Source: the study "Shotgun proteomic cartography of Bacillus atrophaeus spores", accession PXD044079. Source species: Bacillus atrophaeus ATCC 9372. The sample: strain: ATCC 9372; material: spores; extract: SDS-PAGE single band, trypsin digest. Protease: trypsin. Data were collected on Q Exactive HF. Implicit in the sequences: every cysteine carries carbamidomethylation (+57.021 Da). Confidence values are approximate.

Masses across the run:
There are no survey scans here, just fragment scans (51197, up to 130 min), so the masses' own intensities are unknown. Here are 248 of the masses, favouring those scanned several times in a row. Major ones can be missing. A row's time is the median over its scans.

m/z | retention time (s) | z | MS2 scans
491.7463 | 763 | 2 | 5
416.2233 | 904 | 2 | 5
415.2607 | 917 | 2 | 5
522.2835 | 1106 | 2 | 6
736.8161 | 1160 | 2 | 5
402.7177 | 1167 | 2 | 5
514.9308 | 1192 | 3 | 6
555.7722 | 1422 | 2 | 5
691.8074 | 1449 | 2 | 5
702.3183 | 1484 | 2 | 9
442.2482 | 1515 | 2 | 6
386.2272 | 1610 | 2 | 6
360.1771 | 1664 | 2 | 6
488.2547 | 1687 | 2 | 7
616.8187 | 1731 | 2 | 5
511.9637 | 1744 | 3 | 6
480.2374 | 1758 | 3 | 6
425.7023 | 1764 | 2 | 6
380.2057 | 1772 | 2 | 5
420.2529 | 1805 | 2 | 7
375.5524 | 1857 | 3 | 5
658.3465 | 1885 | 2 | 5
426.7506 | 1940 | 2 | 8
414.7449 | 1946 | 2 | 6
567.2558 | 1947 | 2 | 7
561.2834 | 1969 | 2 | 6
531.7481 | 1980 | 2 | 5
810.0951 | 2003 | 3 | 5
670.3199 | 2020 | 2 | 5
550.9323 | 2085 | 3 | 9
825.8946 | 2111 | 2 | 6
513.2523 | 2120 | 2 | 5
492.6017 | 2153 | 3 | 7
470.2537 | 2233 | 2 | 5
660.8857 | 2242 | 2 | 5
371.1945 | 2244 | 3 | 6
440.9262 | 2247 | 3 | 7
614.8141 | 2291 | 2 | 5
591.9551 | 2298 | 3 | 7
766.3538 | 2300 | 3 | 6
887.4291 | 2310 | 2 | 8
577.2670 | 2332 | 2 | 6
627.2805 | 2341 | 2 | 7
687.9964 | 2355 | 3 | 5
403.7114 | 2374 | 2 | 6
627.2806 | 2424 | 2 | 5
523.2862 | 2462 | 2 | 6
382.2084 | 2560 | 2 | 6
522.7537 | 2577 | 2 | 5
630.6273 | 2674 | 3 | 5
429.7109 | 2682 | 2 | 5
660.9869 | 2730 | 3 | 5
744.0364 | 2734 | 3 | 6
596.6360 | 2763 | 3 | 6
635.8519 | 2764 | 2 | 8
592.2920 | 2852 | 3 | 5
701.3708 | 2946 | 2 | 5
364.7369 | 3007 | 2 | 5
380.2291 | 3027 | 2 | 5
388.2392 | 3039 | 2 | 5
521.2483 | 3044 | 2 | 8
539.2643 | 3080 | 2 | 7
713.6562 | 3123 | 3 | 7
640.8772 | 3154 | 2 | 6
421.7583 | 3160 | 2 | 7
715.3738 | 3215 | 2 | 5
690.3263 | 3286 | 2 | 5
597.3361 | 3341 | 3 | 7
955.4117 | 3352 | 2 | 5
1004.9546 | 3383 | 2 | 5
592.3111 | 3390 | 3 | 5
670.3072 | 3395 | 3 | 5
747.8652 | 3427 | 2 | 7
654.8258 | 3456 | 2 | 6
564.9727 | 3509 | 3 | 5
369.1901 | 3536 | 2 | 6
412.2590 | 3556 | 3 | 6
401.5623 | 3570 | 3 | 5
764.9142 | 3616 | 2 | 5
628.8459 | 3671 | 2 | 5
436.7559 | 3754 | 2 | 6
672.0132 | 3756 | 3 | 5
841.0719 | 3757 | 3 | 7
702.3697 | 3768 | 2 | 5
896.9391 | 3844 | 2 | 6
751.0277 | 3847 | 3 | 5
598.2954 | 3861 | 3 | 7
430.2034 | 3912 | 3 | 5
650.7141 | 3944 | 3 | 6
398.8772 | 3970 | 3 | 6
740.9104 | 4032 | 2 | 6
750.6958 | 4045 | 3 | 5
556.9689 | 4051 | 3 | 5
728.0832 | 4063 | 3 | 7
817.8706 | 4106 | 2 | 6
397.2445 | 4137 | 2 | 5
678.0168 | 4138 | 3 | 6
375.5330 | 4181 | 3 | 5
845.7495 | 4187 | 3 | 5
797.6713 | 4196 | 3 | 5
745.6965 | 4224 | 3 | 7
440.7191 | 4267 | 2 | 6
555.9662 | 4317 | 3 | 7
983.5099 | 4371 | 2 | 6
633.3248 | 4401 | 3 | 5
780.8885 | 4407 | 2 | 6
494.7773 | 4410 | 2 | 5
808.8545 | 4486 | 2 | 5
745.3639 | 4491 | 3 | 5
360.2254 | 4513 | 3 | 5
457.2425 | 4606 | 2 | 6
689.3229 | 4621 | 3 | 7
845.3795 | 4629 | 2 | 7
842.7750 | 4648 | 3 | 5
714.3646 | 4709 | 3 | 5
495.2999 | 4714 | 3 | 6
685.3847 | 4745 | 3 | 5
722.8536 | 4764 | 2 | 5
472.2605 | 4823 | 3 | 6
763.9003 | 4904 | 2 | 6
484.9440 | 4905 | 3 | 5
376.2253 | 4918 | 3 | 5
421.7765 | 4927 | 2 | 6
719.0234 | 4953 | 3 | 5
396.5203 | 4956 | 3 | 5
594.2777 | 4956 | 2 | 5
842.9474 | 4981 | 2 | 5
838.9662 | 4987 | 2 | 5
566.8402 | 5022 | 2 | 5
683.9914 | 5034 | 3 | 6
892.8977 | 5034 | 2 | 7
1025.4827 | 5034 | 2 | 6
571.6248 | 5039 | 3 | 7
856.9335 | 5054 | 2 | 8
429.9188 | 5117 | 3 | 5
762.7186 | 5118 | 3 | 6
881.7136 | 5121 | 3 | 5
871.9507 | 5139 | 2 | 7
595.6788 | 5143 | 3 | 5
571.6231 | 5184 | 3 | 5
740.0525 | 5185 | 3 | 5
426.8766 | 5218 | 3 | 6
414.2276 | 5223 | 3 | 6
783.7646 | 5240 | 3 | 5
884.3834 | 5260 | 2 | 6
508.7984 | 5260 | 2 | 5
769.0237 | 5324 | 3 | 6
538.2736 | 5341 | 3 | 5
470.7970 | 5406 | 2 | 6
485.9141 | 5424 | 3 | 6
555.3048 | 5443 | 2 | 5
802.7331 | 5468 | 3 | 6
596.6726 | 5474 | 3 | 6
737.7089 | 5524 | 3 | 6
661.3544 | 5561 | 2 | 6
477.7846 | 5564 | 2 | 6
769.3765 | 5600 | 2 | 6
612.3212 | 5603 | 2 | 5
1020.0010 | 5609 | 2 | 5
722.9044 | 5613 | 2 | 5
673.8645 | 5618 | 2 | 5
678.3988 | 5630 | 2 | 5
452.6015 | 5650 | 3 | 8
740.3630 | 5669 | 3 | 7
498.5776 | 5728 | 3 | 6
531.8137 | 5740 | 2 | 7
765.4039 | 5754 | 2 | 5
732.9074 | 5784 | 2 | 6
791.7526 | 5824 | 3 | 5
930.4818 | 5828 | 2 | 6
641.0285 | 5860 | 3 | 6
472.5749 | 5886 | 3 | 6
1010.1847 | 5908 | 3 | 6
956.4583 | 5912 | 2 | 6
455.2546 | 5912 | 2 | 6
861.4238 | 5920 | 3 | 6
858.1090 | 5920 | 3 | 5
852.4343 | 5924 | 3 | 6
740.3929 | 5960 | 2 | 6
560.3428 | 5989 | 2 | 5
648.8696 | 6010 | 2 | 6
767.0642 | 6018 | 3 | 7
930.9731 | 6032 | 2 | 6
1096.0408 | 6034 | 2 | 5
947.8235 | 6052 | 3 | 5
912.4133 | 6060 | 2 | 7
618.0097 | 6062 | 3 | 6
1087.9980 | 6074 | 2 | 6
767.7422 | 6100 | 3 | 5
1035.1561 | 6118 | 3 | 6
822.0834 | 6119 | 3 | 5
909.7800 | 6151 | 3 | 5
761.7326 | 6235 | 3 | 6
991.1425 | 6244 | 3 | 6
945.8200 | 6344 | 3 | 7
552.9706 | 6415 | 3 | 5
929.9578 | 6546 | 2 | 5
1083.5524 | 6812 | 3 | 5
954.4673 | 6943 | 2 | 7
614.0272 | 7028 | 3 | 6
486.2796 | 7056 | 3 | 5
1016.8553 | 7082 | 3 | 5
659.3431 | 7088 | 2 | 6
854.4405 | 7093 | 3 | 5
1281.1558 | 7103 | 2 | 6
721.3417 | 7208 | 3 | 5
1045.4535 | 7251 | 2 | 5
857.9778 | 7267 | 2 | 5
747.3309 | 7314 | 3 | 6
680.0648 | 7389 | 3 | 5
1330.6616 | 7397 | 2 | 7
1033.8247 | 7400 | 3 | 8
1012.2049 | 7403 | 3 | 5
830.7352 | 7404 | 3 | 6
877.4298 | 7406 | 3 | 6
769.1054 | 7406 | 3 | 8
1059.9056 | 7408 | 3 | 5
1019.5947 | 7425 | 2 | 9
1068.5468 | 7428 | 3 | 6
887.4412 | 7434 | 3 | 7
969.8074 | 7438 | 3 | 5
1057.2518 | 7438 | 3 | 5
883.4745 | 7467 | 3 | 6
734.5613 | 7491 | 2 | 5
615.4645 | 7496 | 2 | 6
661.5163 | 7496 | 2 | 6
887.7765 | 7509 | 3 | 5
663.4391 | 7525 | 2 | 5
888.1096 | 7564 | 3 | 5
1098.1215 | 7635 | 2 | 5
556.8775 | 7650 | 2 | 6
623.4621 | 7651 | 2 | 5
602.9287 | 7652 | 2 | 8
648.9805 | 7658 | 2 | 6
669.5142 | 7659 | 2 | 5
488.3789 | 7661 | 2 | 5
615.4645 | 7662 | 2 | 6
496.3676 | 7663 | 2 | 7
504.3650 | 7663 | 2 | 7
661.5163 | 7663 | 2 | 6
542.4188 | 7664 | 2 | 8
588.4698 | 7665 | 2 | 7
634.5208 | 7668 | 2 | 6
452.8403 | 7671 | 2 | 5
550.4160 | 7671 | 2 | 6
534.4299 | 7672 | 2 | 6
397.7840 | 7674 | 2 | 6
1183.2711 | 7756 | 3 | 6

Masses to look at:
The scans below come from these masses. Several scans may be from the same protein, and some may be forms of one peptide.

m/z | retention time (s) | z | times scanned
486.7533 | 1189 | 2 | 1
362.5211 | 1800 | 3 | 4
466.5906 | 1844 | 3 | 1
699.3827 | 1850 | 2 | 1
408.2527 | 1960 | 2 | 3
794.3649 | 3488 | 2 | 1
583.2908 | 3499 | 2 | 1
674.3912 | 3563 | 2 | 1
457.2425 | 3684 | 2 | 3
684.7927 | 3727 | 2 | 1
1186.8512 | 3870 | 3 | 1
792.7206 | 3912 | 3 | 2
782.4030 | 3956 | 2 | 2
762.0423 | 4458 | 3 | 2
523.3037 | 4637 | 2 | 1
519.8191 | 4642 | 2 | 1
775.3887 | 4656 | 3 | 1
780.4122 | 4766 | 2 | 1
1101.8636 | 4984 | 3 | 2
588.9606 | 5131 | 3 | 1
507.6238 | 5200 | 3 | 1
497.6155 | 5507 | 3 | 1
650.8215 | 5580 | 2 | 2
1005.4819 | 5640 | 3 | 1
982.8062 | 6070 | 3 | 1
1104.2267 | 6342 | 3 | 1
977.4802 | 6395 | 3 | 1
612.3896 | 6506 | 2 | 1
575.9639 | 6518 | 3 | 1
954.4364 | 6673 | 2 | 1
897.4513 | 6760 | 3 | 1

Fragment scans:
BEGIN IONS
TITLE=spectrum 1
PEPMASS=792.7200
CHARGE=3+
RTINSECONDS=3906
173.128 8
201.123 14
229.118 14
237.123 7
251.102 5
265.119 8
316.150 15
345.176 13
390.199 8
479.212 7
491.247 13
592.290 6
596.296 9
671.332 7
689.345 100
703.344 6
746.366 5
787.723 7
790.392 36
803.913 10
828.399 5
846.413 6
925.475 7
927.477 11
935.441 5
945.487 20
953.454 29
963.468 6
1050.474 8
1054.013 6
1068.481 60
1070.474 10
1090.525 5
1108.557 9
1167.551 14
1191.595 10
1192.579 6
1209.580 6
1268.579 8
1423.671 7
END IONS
Assigned peaks: 390.199 = y4; 491.247 = y5; 592.290 = y6; 689.345 = y7; 345.176 = y7(2+); 790.392 = y8; 953.454 = y9; 1068.481 = y10; 1167.551 = y11; 229.118 = b2; 316.150 = b3; 846.413 = b8; 945.487 = b9; 1108.557 = b10; 237.123 = y5-H2O(2+); 671.332 = y7-H2O; 935.441 = y9-H2O; 1050.474 = y10-H2O; 927.477 = b9-H2O; 1191.595 = b11-H2O; 1192.579 = b11-NH3; 596.296 = b11-H2O(2+); 703.344 = b13-H2O(2+); 201.123 = a2; 265.119 = internal YT; 479.212 = internal YTVD
Match: IDSAEKTTVYTVDYTPTTGGEK, 99%

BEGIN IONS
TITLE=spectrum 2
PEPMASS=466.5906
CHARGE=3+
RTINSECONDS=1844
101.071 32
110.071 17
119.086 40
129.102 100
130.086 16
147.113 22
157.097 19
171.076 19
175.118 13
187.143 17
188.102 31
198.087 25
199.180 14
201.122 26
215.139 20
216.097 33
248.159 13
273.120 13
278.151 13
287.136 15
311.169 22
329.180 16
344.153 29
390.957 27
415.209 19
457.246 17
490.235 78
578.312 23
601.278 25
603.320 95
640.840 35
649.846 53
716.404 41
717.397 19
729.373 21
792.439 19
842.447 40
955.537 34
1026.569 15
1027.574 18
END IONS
Assigned peaks: 147.113 = y1; 278.151 = y2; 415.209 = y3; 601.278 = y5; 729.373 = y6; 842.447 = y7; 955.537 = y8; 1026.569 = y9; 649.846 = y12(2+); 157.097 = b2; 130.086 = y1-NH3; 640.840 = y12-H2O(2+); 129.102 = a2; 273.120 = internal GSQ; 287.136 = internal SQA; 344.153 = internal GSQA; 101.071 = imm. Q; 110.071 = imm. H; 1027.574 = y9 13C
Match: VGSQAIIKADHMK, 99%

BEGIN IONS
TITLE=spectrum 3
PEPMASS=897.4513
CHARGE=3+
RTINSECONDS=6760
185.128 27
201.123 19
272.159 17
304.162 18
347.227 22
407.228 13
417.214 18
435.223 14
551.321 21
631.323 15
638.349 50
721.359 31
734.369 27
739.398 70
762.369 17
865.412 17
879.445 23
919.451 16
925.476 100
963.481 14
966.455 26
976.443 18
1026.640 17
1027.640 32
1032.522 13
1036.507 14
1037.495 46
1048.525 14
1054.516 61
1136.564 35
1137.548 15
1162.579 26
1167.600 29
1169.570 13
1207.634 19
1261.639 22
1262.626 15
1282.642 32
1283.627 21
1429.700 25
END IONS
Assigned peaks: 347.227 = y3; 551.321 = y5; 638.349 = y6; 739.398 = y7; 925.476 = y8; 1054.516 = y9; 1167.600 = y10; 1282.642 = y11; 1429.700 = y12; 185.128 = b2; 272.159 = b3; 435.223 = b4; 1048.525 = b9; 1162.579 = b10; 1261.639 = b11; 631.323 = b11(2+); 762.369 = b13(2+); 1036.507 = y9-H2O; 1037.495 = y9-NH3; 417.214 = b4-H2O; 407.228 = a4; 201.123 = internal TV
Match: LASYIQDKENVFDLEWTSGFTVK, 99%

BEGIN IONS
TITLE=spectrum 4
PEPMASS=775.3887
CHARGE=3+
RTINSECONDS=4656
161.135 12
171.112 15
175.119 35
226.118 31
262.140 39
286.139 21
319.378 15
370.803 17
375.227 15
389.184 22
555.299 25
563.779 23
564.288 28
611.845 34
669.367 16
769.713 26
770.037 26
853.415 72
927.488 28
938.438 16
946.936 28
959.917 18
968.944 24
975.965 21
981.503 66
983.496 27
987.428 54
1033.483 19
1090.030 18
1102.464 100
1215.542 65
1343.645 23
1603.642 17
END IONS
Assigned peaks: none made
Match: not identified

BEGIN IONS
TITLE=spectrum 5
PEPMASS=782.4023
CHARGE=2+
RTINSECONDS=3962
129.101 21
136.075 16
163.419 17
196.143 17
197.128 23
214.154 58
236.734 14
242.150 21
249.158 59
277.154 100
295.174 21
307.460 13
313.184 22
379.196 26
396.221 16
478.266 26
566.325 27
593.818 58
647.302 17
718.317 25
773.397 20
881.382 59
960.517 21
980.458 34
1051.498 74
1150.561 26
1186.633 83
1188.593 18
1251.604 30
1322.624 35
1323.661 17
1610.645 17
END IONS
Assigned peaks: 647.302 = y5; 718.317 = y6; 881.382 = y7; 980.458 = y8; 1051.498 = y9; 1150.561 = y10; 1251.604 = y11; 1322.624 = y12; 242.150 = b2; 313.184 = b3; 129.101 = y1-H2O; 295.174 = b3-H2O; 396.221 = b4-H2O; 566.325 = b6-H2O; 214.154 = a2; 773.397 = precursor-H2O(2+); 136.075 = imm. Y
Match: QIATVAVYAEDQQK, 90%

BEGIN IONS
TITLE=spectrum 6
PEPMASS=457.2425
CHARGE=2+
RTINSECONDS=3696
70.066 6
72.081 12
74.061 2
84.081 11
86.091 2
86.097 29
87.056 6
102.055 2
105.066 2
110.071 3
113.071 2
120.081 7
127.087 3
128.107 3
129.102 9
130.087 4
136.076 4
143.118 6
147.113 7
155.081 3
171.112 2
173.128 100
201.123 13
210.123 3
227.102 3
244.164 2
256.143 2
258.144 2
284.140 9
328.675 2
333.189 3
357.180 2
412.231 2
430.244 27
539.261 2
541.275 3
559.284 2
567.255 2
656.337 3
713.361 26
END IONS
Assigned peaks: 147.113 = y1; 333.189 = y2; 430.244 = y3; 559.284 = y4; 656.337 = y5; 328.675 = y5(2+); 713.361 = y6; 357.180 = y6(2+); 201.123 = b2; 258.144 = b3; 129.102 = y1-H2O; 130.087 = y1-NH3; 412.231 = y3-H2O; 541.275 = y4-H2O; 173.128 = a2; 127.087 = internal GP-CO; 143.118 = internal IG-CO; 155.081 = internal GP; 171.112 = internal IG; 227.102 = internal PE; 256.143 = internal PW-CO; 284.140 = internal PW; 70.066 = imm. P; 84.081 = imm. K-NH3; 86.097 = imm. L/I; 102.055 = imm. E
Match: SIGPEPWK, 99%

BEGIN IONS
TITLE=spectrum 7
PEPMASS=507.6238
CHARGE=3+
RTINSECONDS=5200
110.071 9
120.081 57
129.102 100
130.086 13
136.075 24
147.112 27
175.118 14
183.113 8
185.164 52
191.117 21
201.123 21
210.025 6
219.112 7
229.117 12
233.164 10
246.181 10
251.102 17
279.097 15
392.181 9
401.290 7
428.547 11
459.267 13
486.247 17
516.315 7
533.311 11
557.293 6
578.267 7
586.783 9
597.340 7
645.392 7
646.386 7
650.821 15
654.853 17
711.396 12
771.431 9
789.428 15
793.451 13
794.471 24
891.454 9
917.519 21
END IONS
Assigned peaks: 147.112 = y1; 246.181 = y2; 789.428 = y7; 917.519 = y8; 459.267 = y8(2+); 597.340 = y10(2+); 654.853 = y11(2+); 711.396 = y12(2+); 129.102 = y1-H2O; 130.086 = y1-NH3; 185.164 = a2; 392.181 = internal IDY; 136.075 = imm. Y
Match: VIDYIKETAEIVK, 99%

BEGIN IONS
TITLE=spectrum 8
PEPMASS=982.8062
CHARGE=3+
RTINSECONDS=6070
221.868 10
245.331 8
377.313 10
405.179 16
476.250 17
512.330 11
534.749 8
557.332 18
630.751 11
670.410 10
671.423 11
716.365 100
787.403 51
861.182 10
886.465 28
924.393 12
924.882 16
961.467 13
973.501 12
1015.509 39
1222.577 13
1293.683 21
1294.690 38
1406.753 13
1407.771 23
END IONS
Assigned peaks: 716.365 = y7; 787.403 = y8; 886.465 = y9; 1015.509 = y10; 405.179 = b4; 961.467 = b9
Match: AGFEVTAERPM(ox)GPDASWLEVAPSGAQTR, 60% / other, 40%

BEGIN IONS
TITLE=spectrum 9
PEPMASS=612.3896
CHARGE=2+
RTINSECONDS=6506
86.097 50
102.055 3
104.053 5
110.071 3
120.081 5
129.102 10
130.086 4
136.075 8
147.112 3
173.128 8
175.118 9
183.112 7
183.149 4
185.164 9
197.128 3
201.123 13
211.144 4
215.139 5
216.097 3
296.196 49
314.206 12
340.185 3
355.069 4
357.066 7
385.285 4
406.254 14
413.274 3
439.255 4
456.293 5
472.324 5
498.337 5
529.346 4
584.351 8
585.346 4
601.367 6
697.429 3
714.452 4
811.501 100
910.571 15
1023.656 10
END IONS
Assigned peaks: 175.118 = y1; 472.324 = y4; 601.367 = y5; 714.452 = y6; 811.501 = y7; 406.254 = y7(2+); 910.571 = y8; 1023.656 = y9; 201.123 = b2; 314.206 = b3; 413.274 = b4; 697.429 = y6-NH3; 183.112 = b2-H2O; 296.196 = b3-H2O; 173.128 = a2; 183.149 = internal PL-CO; 197.128 = internal VP; 211.144 = internal PL; 215.139 = internal TI; 340.185 = internal PLE; 439.255 = internal VPLE; 86.097 = imm. L/I; 102.055 = imm. E
Match: VTIVPLEVVVR, 99%

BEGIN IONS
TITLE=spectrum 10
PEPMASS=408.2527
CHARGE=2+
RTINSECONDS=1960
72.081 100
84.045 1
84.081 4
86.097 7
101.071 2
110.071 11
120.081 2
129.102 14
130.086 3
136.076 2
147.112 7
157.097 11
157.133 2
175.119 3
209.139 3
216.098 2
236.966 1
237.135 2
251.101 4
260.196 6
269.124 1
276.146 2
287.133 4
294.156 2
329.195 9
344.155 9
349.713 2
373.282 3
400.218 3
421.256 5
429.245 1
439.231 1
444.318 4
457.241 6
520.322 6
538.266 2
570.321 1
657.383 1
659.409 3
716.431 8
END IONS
Compared with scan 2, this peptide measures about 582.26 Da lighter. Recurring here: that scan's b2 and y1. Shifted by that mass: that scan's y7 to 260.196 (y2 here), y8 to 373.282 (y3 here), y9 to 444.318 (y4 here).
Assigned peaks: 147.112 = y1; 260.196 = y2; 373.282 = y3; 444.318 = y4; 659.409 = y6; 716.431 = y7; 157.097 = b2; 130.086 = y1-NH3; 349.713 = y7-H2O(2+); 129.102 = a2; 216.098 = internal SQ; 269.124 = internal SQA-H2O; 287.133 = internal SQA; 344.155 = internal GSQA; 400.218 = internal SQAI; 72.081 = imm. V; 84.045 = imm. Q-NH3; 84.081 = imm. K-NH3; 86.097 = imm. L/I; 101.071 = imm. Q
Match: VGSQAIIK, 99%

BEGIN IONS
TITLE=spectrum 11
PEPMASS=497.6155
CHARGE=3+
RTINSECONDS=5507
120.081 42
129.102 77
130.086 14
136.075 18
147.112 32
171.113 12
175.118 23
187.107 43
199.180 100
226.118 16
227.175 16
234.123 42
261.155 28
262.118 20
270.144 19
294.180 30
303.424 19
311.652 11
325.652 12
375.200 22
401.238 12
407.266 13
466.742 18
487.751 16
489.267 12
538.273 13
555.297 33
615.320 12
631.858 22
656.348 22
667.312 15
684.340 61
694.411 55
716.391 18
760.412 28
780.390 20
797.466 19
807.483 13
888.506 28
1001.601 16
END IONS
Assigned peaks: 147.112 = y1; 294.180 = y2; 407.266 = y3; 694.411 = y6; 555.297 = b5; 684.340 = b6; 129.102 = y1-H2O; 130.086 = y1-NH3; 538.273 = b5-NH3; 667.312 = b6-NH3; 780.390 = b7-NH3; 656.348 = a6; 401.238 = internal ISSL; 120.081 = imm. F
Match: GRLNNEISSLIFK, 99%

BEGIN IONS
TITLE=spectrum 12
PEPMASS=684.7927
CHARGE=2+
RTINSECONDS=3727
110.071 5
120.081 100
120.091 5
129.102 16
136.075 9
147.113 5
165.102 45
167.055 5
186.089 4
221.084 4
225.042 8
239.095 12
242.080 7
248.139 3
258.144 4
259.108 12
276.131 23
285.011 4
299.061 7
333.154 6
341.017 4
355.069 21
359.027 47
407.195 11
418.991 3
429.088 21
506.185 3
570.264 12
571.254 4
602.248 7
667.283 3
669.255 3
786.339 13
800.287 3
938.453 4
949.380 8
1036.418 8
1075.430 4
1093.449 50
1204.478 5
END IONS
Assigned peaks: 147.113 = y1; 407.195 = y3; 570.264 = y4; 786.339 = y6; 949.380 = y7; 1036.418 = y8; 276.131 = b2; 333.154 = b3; 1093.449 = b9; 129.102 = y1-H2O; 258.144 = y2-H2O; 602.248 = y10-H2O(2+); 259.108 = b2-NH3; 1075.430 = b9-H2O; 1204.478 = b10-H2O; 248.139 = a2; 120.081 = imm. F; 136.075 = imm. Y
Match: FQGSYSEYMEK, 99%

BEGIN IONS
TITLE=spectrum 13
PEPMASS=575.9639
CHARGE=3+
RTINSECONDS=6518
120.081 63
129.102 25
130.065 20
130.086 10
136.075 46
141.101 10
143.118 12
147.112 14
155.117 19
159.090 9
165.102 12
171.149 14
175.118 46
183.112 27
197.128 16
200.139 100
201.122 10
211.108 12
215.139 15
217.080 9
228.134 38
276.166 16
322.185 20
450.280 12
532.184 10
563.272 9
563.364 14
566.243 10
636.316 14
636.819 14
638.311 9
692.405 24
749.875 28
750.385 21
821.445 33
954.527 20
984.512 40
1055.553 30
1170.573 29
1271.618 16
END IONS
Assigned peaks: 175.118 = y1; 450.280 = y3; 563.364 = y4; 692.405 = y5; 821.445 = y6; 984.512 = y7; 1055.553 = y8; 1170.573 = y9; 1271.618 = y10; 636.316 = y10(2+); 749.875 = y13(2+); 228.134 = b2; 211.108 = b2-NH3; 200.139 = a2; 197.128 = internal LT-H2O; 215.139 = internal LT; 217.080 = internal TD; 120.081 = imm. F; 136.075 = imm. Y; 636.819 = y10(2+) 13C
Match: NLGGLTDAYEEIFKR, 99%

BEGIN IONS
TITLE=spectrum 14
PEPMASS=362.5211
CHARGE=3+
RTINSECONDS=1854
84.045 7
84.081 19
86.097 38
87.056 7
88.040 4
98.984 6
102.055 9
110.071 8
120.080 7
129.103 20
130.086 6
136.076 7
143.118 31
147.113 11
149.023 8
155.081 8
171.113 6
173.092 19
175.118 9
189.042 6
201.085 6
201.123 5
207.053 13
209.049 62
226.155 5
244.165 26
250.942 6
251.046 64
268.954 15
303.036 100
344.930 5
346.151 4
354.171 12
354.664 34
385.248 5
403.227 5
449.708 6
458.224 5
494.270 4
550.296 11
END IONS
Assigned peaks: 175.118 = y1; 403.227 = y3; 550.296 = y4; 458.224 = y7(2+); 171.113 = b2; 449.708 = y7-NH3(2+); 143.118 = a2; 84.045 = imm. E-H2O; 86.097 = imm. L/I; 87.056 = imm. N; 102.055 = imm. E; 110.071 = imm. H; 120.080 = imm. F
Match: GINNHFVER, 99%

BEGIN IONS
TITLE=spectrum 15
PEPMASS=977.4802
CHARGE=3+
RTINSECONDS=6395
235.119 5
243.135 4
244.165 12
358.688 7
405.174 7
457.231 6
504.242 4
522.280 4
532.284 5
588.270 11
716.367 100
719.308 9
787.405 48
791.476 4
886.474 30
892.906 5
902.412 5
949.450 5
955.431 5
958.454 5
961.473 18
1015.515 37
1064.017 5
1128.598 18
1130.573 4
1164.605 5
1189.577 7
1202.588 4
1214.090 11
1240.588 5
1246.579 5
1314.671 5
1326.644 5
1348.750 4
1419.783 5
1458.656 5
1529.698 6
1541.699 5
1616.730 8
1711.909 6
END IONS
Assigned peaks: 532.284 = y5; 716.367 = y7; 358.688 = y7(2+); 787.405 = y8; 886.474 = y9; 1015.515 = y10; 1128.598 = y11; 1314.671 = y12; 1214.090 = y23(2+); 405.174 = b4; 504.242 = b5; 961.473 = b9; 1189.577 = b11; 1246.579 = b12; 1458.656 = b14; 1529.698 = b15; 1616.730 = b16; 958.454 = b18(2+); 892.906 = b17-H2O(2+); 949.450 = b18-H2O(2+); 243.135 = internal LE
Match: AGFEVTAERPMGPDASWLEVAPSGAQTR, 99%

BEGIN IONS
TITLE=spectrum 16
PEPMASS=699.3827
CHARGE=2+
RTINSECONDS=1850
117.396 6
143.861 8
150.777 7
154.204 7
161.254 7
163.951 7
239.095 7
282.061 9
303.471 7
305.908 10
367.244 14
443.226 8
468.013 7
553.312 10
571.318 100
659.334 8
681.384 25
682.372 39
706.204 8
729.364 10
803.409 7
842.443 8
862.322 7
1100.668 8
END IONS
Assigned peaks: 729.364 = y6; 842.443 = y7; 443.226 = b5
Match: VGSQAIIKADHMK, 90%

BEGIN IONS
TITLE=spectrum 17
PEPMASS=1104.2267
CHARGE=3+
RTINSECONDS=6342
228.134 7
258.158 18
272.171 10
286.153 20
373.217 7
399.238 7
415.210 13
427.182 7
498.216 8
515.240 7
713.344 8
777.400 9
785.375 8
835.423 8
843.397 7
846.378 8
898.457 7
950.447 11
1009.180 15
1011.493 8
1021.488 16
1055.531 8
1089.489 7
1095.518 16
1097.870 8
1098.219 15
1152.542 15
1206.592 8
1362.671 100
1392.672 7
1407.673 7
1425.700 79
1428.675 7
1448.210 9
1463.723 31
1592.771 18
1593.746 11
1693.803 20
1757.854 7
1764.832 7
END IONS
Assigned peaks: 415.210 = y3; 843.397 = y7; 1055.531 = y9; 1425.700 = y13; 713.344 = y13(2+); 777.400 = y14(2+); 1206.592 = y22(2+); 286.153 = b2; 399.238 = b3; 785.375 = b6; 898.457 = b7; 1448.210 = b26(2+); 1152.542 = y10-H2O; 1407.673 = y13-H2O; 1011.493 = b18-NH3(2+); 258.158 = a2; 1097.870 = precursor-H2O(3+); 1098.219 = precursor-NH3(3+)
Match: WVIQEEIKNASDETLKPGTDVIIEADHMK at M+1, 70% / WVIQEEIKN(deam)ASDETLKPGTDVIIEADHMK, 15%
The extra dalton could be deamidation or an isotope peak.

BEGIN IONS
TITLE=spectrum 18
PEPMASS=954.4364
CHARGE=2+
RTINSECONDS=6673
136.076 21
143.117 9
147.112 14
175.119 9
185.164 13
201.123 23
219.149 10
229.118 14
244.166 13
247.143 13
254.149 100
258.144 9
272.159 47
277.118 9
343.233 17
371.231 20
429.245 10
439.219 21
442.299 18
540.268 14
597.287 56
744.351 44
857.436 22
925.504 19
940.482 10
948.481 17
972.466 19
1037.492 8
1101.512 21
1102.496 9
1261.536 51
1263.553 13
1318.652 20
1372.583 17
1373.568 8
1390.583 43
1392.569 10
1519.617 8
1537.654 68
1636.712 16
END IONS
Assigned peaks: 147.112 = y1; 439.219 = y3; 540.268 = y4; 597.287 = y5; 744.351 = y6; 857.436 = y7; 972.466 = y8; 1101.512 = y9; 1261.536 = y10; 1390.583 = y11; 1537.654 = y12; 1636.712 = y13; 272.159 = b3; 371.231 = b4; 258.144 = y2-H2O; 1372.583 = y11-H2O; 1373.568 = y11-NH3; 1519.617 = y12-H2O; 254.149 = b3-H2O; 244.166 = a3; 343.233 = a4; 201.123 = internal SI; 219.149 = internal VF-CO; 229.118 = internal DL; 247.143 = internal VF; 277.118 = internal FE; 136.076 = imm. Y
Match: ASIVFECEDLFGTYEK, 99%

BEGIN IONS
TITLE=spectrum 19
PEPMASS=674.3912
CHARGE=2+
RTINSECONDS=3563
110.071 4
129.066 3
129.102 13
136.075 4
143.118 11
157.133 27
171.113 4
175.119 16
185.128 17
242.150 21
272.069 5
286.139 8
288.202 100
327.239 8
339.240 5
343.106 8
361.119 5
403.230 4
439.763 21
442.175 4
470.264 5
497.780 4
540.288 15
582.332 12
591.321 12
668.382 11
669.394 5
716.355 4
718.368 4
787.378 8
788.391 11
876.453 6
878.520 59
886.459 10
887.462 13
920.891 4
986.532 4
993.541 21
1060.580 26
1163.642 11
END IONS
Assigned peaks: 175.119 = y1; 288.202 = y2; 403.230 = y3; 540.288 = y4; 668.382 = y5; 878.520 = y7; 439.763 = y7(2+); 993.541 = y8; 1163.642 = y10; 582.332 = y10(2+); 185.128 = b2; 242.150 = b3; 470.264 = b5; 1060.580 = b10; 157.133 = a2; 143.118 = internal LG-CO; 171.113 = internal LG; 286.139 = internal GID; 339.240 = internal PLK; 591.321 = internal PLKHD; 110.071 = imm. H
Match: ALGIDPLKHDIR, 99%

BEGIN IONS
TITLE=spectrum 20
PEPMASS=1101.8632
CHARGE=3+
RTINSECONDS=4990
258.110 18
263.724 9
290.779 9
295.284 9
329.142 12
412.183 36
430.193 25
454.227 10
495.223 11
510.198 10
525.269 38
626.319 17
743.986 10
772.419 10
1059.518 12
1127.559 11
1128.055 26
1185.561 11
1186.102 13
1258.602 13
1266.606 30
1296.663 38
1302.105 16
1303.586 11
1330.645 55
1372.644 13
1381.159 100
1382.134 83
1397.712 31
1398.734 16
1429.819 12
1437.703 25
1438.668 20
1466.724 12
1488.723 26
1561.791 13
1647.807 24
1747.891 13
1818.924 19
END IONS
Assigned peaks: 626.319 = y5; 1296.663 = y12; 1397.712 = y13; 1647.807 = y15; 1127.559 = y21(2+); 1266.606 = y23(2+); 1302.105 = y24(2+); 1330.645 = y25(2+); 1381.159 = y26(2+); 1437.703 = y27(2+); 258.110 = b3; 329.142 = b4; 430.193 = b5; 1372.644 = y26-NH3(2+); 412.183 = b5-H2O; 525.269 = b6-H2O; 1128.055 = y21(2+) 13C
Match: GAEATITGAYDTTAYAVSYTPTTGGTRVENHK, 90%

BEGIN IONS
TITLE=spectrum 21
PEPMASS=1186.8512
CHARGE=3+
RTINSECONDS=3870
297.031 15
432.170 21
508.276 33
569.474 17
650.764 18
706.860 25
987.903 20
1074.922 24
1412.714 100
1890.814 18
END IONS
Assigned peaks: 508.276 = y4; 1412.714 = y13; 706.860 = y13(2+); 432.170 = b4
Match: SDQTMNMDDTHTHSESSEIPEGLTAAQHPTYK, 60% / other, 40%

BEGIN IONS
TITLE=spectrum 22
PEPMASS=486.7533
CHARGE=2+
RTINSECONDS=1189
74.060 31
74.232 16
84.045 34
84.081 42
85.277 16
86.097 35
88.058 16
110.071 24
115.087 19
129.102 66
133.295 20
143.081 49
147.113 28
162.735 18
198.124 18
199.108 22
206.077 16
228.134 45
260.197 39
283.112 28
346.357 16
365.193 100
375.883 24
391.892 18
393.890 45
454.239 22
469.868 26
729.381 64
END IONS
Assigned peaks: 147.113 = y1; 729.381 = y6; 365.193 = y6(2+); 143.081 = b2; 129.102 = y1-H2O; 115.087 = a2; 74.060 = imm. T; 84.045 = imm. E-H2O; 84.081 = imm. K-NH3
Match: AATPEQVEK, 90%

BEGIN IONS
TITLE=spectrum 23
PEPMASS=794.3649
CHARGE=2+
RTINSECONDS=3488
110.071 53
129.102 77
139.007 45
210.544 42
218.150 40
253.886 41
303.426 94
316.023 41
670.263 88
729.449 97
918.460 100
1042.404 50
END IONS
Assigned peaks: 218.150 = y2; 918.460 = y8; 670.263 = b6; 1042.404 = b9; 129.102 = y1-H2O; 110.071 = imm. H
Match: MDTNHAWDANTLAK, 60% / other, 40%

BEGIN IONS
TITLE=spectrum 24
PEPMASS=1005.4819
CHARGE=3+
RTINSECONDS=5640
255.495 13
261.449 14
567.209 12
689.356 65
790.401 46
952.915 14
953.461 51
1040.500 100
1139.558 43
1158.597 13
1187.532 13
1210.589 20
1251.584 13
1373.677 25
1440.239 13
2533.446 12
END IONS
Assigned peaks: 689.356 = y7; 790.401 = y8; 953.461 = y9; 1040.500 = y10; 1139.558 = y11; 1210.589 = y12; 1373.677 = y13; 1251.584 = b13
Match: GMKGAEATITGAYDTTAYAVSYTPTTGGTR at M+2, 90%

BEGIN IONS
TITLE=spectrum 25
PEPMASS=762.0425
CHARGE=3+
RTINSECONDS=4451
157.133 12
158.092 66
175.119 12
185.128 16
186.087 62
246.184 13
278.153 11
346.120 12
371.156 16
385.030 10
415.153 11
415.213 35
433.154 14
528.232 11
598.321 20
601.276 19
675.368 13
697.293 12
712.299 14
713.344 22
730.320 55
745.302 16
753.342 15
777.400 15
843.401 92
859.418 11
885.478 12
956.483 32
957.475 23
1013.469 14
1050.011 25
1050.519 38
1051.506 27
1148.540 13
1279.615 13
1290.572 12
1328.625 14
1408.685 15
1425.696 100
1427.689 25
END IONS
Assigned peaks: 278.153 = y2; 415.213 = y3; 601.276 = y5; 730.320 = y6; 843.401 = y7; 1425.696 = y13; 713.344 = y13(2+); 777.400 = y14(2+); 1050.011 = y19(2+); 186.087 = b2; 859.418 = b8; 956.483 = b9; 1328.625 = b13; 712.299 = y6-H2O; 1408.685 = y13-NH3; 158.092 = a2; 371.156 = internal PGTD; 433.154 = internal SDET; 1050.519 = y19(2+) 13C
Match: NASDETLKPGTDVIIEADHMK, 99%

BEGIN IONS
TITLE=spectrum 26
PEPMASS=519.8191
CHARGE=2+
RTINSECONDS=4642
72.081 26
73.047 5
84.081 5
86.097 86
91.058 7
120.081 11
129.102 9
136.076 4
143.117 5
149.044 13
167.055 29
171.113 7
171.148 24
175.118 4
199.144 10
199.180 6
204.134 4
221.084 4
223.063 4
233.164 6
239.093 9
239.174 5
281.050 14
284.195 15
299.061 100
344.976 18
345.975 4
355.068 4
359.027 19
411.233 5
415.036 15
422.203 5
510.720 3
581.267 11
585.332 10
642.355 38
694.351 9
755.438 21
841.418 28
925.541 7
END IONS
Assigned peaks: 204.134 = y2; 585.332 = y6; 642.355 = y7; 755.438 = y8; 925.541 = y10; 171.113 = b2; 284.195 = b3; 129.102 = y1-H2O; 143.117 = a2; 84.081 = imm. K-NH3; 86.097 = imm. L/I
Match: IGIIGPNGIGK, 99%

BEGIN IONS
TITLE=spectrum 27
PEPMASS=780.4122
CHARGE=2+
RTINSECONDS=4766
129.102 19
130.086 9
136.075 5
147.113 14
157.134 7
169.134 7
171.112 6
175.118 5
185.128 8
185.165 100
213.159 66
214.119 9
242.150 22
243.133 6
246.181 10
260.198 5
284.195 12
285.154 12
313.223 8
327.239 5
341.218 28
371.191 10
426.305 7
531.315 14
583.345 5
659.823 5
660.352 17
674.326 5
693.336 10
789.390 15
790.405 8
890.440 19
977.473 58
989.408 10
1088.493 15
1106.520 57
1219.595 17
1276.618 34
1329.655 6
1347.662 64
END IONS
Assigned peaks: 147.113 = y1; 246.181 = y2; 531.315 = y5; 660.352 = y6; 789.390 = y7; 890.440 = y8; 977.473 = y9; 1106.520 = y10; 1219.595 = y11; 1276.618 = y12; 1347.662 = y13; 674.326 = y13(2+); 213.159 = b2; 284.195 = b3; 341.218 = b4; 583.345 = b6; 129.102 = y1-H2O; 130.086 = y1-NH3; 1088.493 = y10-H2O; 1329.655 = y13-H2O; 185.165 = a2; 313.223 = a4; 157.134 = internal IA-CO; 171.112 = internal GL; 185.128 = internal IA; 242.150 = internal IAG; 243.133 = internal LE; 371.191 = internal AGLE
Match: VIAGLESTEEGDIVK, 99%

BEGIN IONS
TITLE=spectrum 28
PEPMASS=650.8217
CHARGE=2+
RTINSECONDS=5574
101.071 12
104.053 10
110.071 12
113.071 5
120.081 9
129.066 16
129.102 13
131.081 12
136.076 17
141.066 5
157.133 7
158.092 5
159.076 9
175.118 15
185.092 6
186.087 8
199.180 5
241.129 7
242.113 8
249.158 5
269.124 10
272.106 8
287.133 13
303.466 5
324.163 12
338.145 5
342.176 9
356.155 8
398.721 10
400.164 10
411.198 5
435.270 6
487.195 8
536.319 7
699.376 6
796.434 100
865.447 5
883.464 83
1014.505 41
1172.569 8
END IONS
Assigned peaks: 175.118 = y1; 435.270 = y3; 536.319 = y4; 699.376 = y5; 796.434 = y6; 398.721 = y6(2+); 883.464 = y7; 1014.505 = y8; 1172.569 = y10; 129.066 = b2; 186.087 = b3; 287.133 = b4; 865.447 = y7-H2O; 269.124 = b4-H2O; 400.164 = b5-H2O; 487.195 = b6-H2O; 101.071 = a2; 158.092 = a3; 131.081 = internal GT-CO; 141.066 = internal GT-H2O; 159.076 = internal GT; 185.092 = internal SP; 104.053 = imm. M; 120.081 = imm. F; 136.076 = imm. Y
Match: GAGTMSPYTFLR, 99%

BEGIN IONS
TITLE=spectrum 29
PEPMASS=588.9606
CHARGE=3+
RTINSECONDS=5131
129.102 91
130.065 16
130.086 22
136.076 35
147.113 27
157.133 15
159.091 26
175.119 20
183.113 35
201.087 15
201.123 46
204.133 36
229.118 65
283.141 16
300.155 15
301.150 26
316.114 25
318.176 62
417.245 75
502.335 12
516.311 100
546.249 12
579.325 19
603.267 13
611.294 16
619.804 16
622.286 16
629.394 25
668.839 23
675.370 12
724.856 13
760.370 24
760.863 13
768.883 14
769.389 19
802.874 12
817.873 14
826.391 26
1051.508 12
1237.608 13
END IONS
Assigned peaks: none made
Match: unidentified

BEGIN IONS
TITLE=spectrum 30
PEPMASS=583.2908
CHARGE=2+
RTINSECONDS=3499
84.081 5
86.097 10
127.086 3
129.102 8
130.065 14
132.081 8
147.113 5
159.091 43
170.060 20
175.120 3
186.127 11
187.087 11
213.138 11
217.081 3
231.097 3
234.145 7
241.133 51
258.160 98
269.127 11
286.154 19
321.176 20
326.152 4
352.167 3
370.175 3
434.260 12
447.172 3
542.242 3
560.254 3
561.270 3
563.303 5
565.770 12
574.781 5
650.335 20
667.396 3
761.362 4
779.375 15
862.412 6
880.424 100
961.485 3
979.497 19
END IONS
Assigned peaks: 147.113 = y1; 234.145 = y2; 321.176 = y3; 434.260 = y4; 563.303 = y5; 650.335 = y6; 779.375 = y7; 880.424 = y8; 979.497 = y9; 286.154 = b2; 129.102 = y1-H2O; 761.362 = y7-H2O; 862.412 = y8-H2O; 961.485 = y9-H2O; 258.160 = a2; 574.781 = precursor-NH3(2+); 217.081 = internal ES; 231.097 = internal TE; 447.172 = internal TESE; 84.081 = imm. K-NH3; 86.097 = imm. L/I; 159.091 = imm. W
Match: WVTESELSSK, 99%

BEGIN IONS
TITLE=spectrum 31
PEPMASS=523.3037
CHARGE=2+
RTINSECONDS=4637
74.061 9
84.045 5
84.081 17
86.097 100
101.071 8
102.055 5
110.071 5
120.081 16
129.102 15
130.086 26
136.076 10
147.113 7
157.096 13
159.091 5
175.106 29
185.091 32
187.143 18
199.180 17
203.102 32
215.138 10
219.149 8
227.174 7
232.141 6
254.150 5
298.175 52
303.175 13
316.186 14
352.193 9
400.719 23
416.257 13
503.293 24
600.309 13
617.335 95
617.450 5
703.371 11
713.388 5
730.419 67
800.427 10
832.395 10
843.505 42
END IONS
Assigned peaks: 232.141 = y2; 303.175 = y3; 416.257 = y4; 503.293 = y5; 617.335 = y6; 730.419 = y7; 843.505 = y8; 203.102 = b2; 316.186 = b3; 600.309 = y6-NH3; 713.388 = y7-NH3; 185.091 = b2-H2O; 298.175 = b3-H2O; 74.061 = a1; 175.106 = a2; 187.143 = internal TL-CO; 199.180 = internal LL-CO; 215.138 = internal TL; 227.174 = internal LL; 86.097 = imm. L/I
Match: TTLLNSLAGR, 99%

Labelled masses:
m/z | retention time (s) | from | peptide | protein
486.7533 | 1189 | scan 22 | AATPEQVEK | purC
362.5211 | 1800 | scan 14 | GINNHFVER | purC
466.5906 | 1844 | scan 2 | VGSQAIIKADHMK | DUF1541 domain-containing protein (A0ABN3ZDQ4)
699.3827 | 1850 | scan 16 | VGSQAIIKADHMK | DUF1541 domain-containing protein (A0ABN3ZDQ4)
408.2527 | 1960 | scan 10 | VGSQAIIK | DUF1541 domain-containing protein (A0ABN3ZDQ4)
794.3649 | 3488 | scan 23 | MDTNHAWDANTLAK (uncertain) | ABC protein involved in RecA-independent precise excision of transposons (A0ABN3Z5H3), if the peptide is right
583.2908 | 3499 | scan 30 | WVTESELSSK | DUF1541 domain-containing protein (A0ABN3ZDQ4)
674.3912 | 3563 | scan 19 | ALGIDPLKHDIR | glyQ
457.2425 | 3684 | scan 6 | SIGPEPWK | glyQ
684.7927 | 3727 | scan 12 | FQGSYSEYMEK | ABC protein involved in RecA-independent precise excision of transposons (A0ABN3Z5H3)
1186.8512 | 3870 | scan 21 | SDQTMNMDDTHTHSESSEIPEGLTAAQHPTYK (uncertain) | DUF1541 domain-containing protein (A0ABN3ZDQ4), if the peptide is right
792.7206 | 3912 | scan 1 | IDSAEKTTVYTVDYTPTTGGEK | DUF1541 domain-containing protein (A0ABN3ZDQ4)
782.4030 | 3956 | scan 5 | QIATVAVYAEDQQK | Lyase/dioxygenase (A0ABN3ZAR1)
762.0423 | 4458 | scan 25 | NASDETLKPGTDVIIEADHMK | DUF1541 domain-containing protein (A0ABN3ZDQ4)
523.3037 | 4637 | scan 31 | TTLLNSLAGR | ABC protein involved in RecA-independent precise excision of transposons (A0ABN3Z5H3)
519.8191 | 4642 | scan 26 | IGIIGPNGIGK | ABC protein involved in RecA-independent precise excision of transposons (A0ABN3Z5H3)
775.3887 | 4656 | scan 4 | unknown | -
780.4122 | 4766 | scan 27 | VIAGLESTEEGDIVK | ABC protein involved in RecA-independent precise excision of transposons (A0ABN3Z5H3)
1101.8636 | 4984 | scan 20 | GAEATITGAYDTTAYAVSYTPTTGGTRVENHK | DUF1541 domain-containing protein (A0ABN3ZDQ4)
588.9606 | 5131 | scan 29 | unknown | -
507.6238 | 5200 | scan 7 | VIDYIKETAEIVK | ABC protein involved in RecA-independent precise excision of transposons (A0ABN3Z5H3)
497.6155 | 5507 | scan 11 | GRLNNEISSLIFK | purC
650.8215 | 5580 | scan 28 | GAGTMSPYTFLR | glyQ
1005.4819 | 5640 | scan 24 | GMKGAEATITGAYDTTAYAVSYTPTTGGTR at M+2 | DUF1541 domain-containing protein (A0ABN3ZDQ4)
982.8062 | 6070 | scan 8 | AGFEVTAERPM(ox)GPDASWLEVAPSGAQTR (uncertain) | Lyase/dioxygenase (A0ABN3ZAR1), if the peptide is right
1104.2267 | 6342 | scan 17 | WVIQEEIKNASDETLKPGTDVIIEADHMK at M+1 (uncertain) | DUF1541 domain-containing protein (A0ABN3ZDQ4)
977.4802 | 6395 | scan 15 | AGFEVTAERPMGPDASWLEVAPSGAQTR | Lyase/dioxygenase (A0ABN3ZAR1)
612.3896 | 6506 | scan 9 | VTIVPLEVVVR | purC
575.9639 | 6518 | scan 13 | NLGGLTDAYEEIFKR | purC
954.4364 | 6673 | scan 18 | ASIVFECEDLFGTYEK | Lyase/dioxygenase (A0ABN3ZAR1)
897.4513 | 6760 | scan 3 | LASYIQDKENVFDLEWTSGFTVK | glyQ

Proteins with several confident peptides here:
- Scans 1, 2, 10, 16, 17, 20, 24, 25 and 30: 8 peptides of DUF1541 domain-containing protein (BATR1942_16685, A0ABN3ZDQ4). These scans cover residues 63-139, 148-169 and 175-184 of its 184 residues. Scan 21 may belong here too.
- Scans 3, 6, 19 and 28: 4 peptides of Glycine--tRNA ligase alpha subunit (glyQ, A0ABM5LYU9). These scans cover residues 30-49, 98-109 and 164-186 of its 295 residues.
- Scans 5, 15 and 18: 3 peptides of Lyase/dioxygenase (BATR1942_01165, A0ABN3ZAR1). These scans cover residues 4-17, 26-53 and 70-85 of its 120 residues. Scan 8 may belong here too.
- Scans 7, 12, 26, 27 and 31: 5 peptides of ABC protein involved in RecA-independent precise excision of transposons (BATR1942_01285, A0ABN3Z5H3). These scans cover residues 48-62, 347-367, 399-411 and 519-529 of its 629 residues. Scan 23 may belong here too.
- Scans 9, 11, 13, 14 and 22: 5 peptides of Phosphoribosylaminoimidazole-succinocarboxamide synthase (purC, A0ABM5LTP0). These scans cover residues 49-61, 67-75, 86-96, 144-152 and 220-234 of its 238 residues.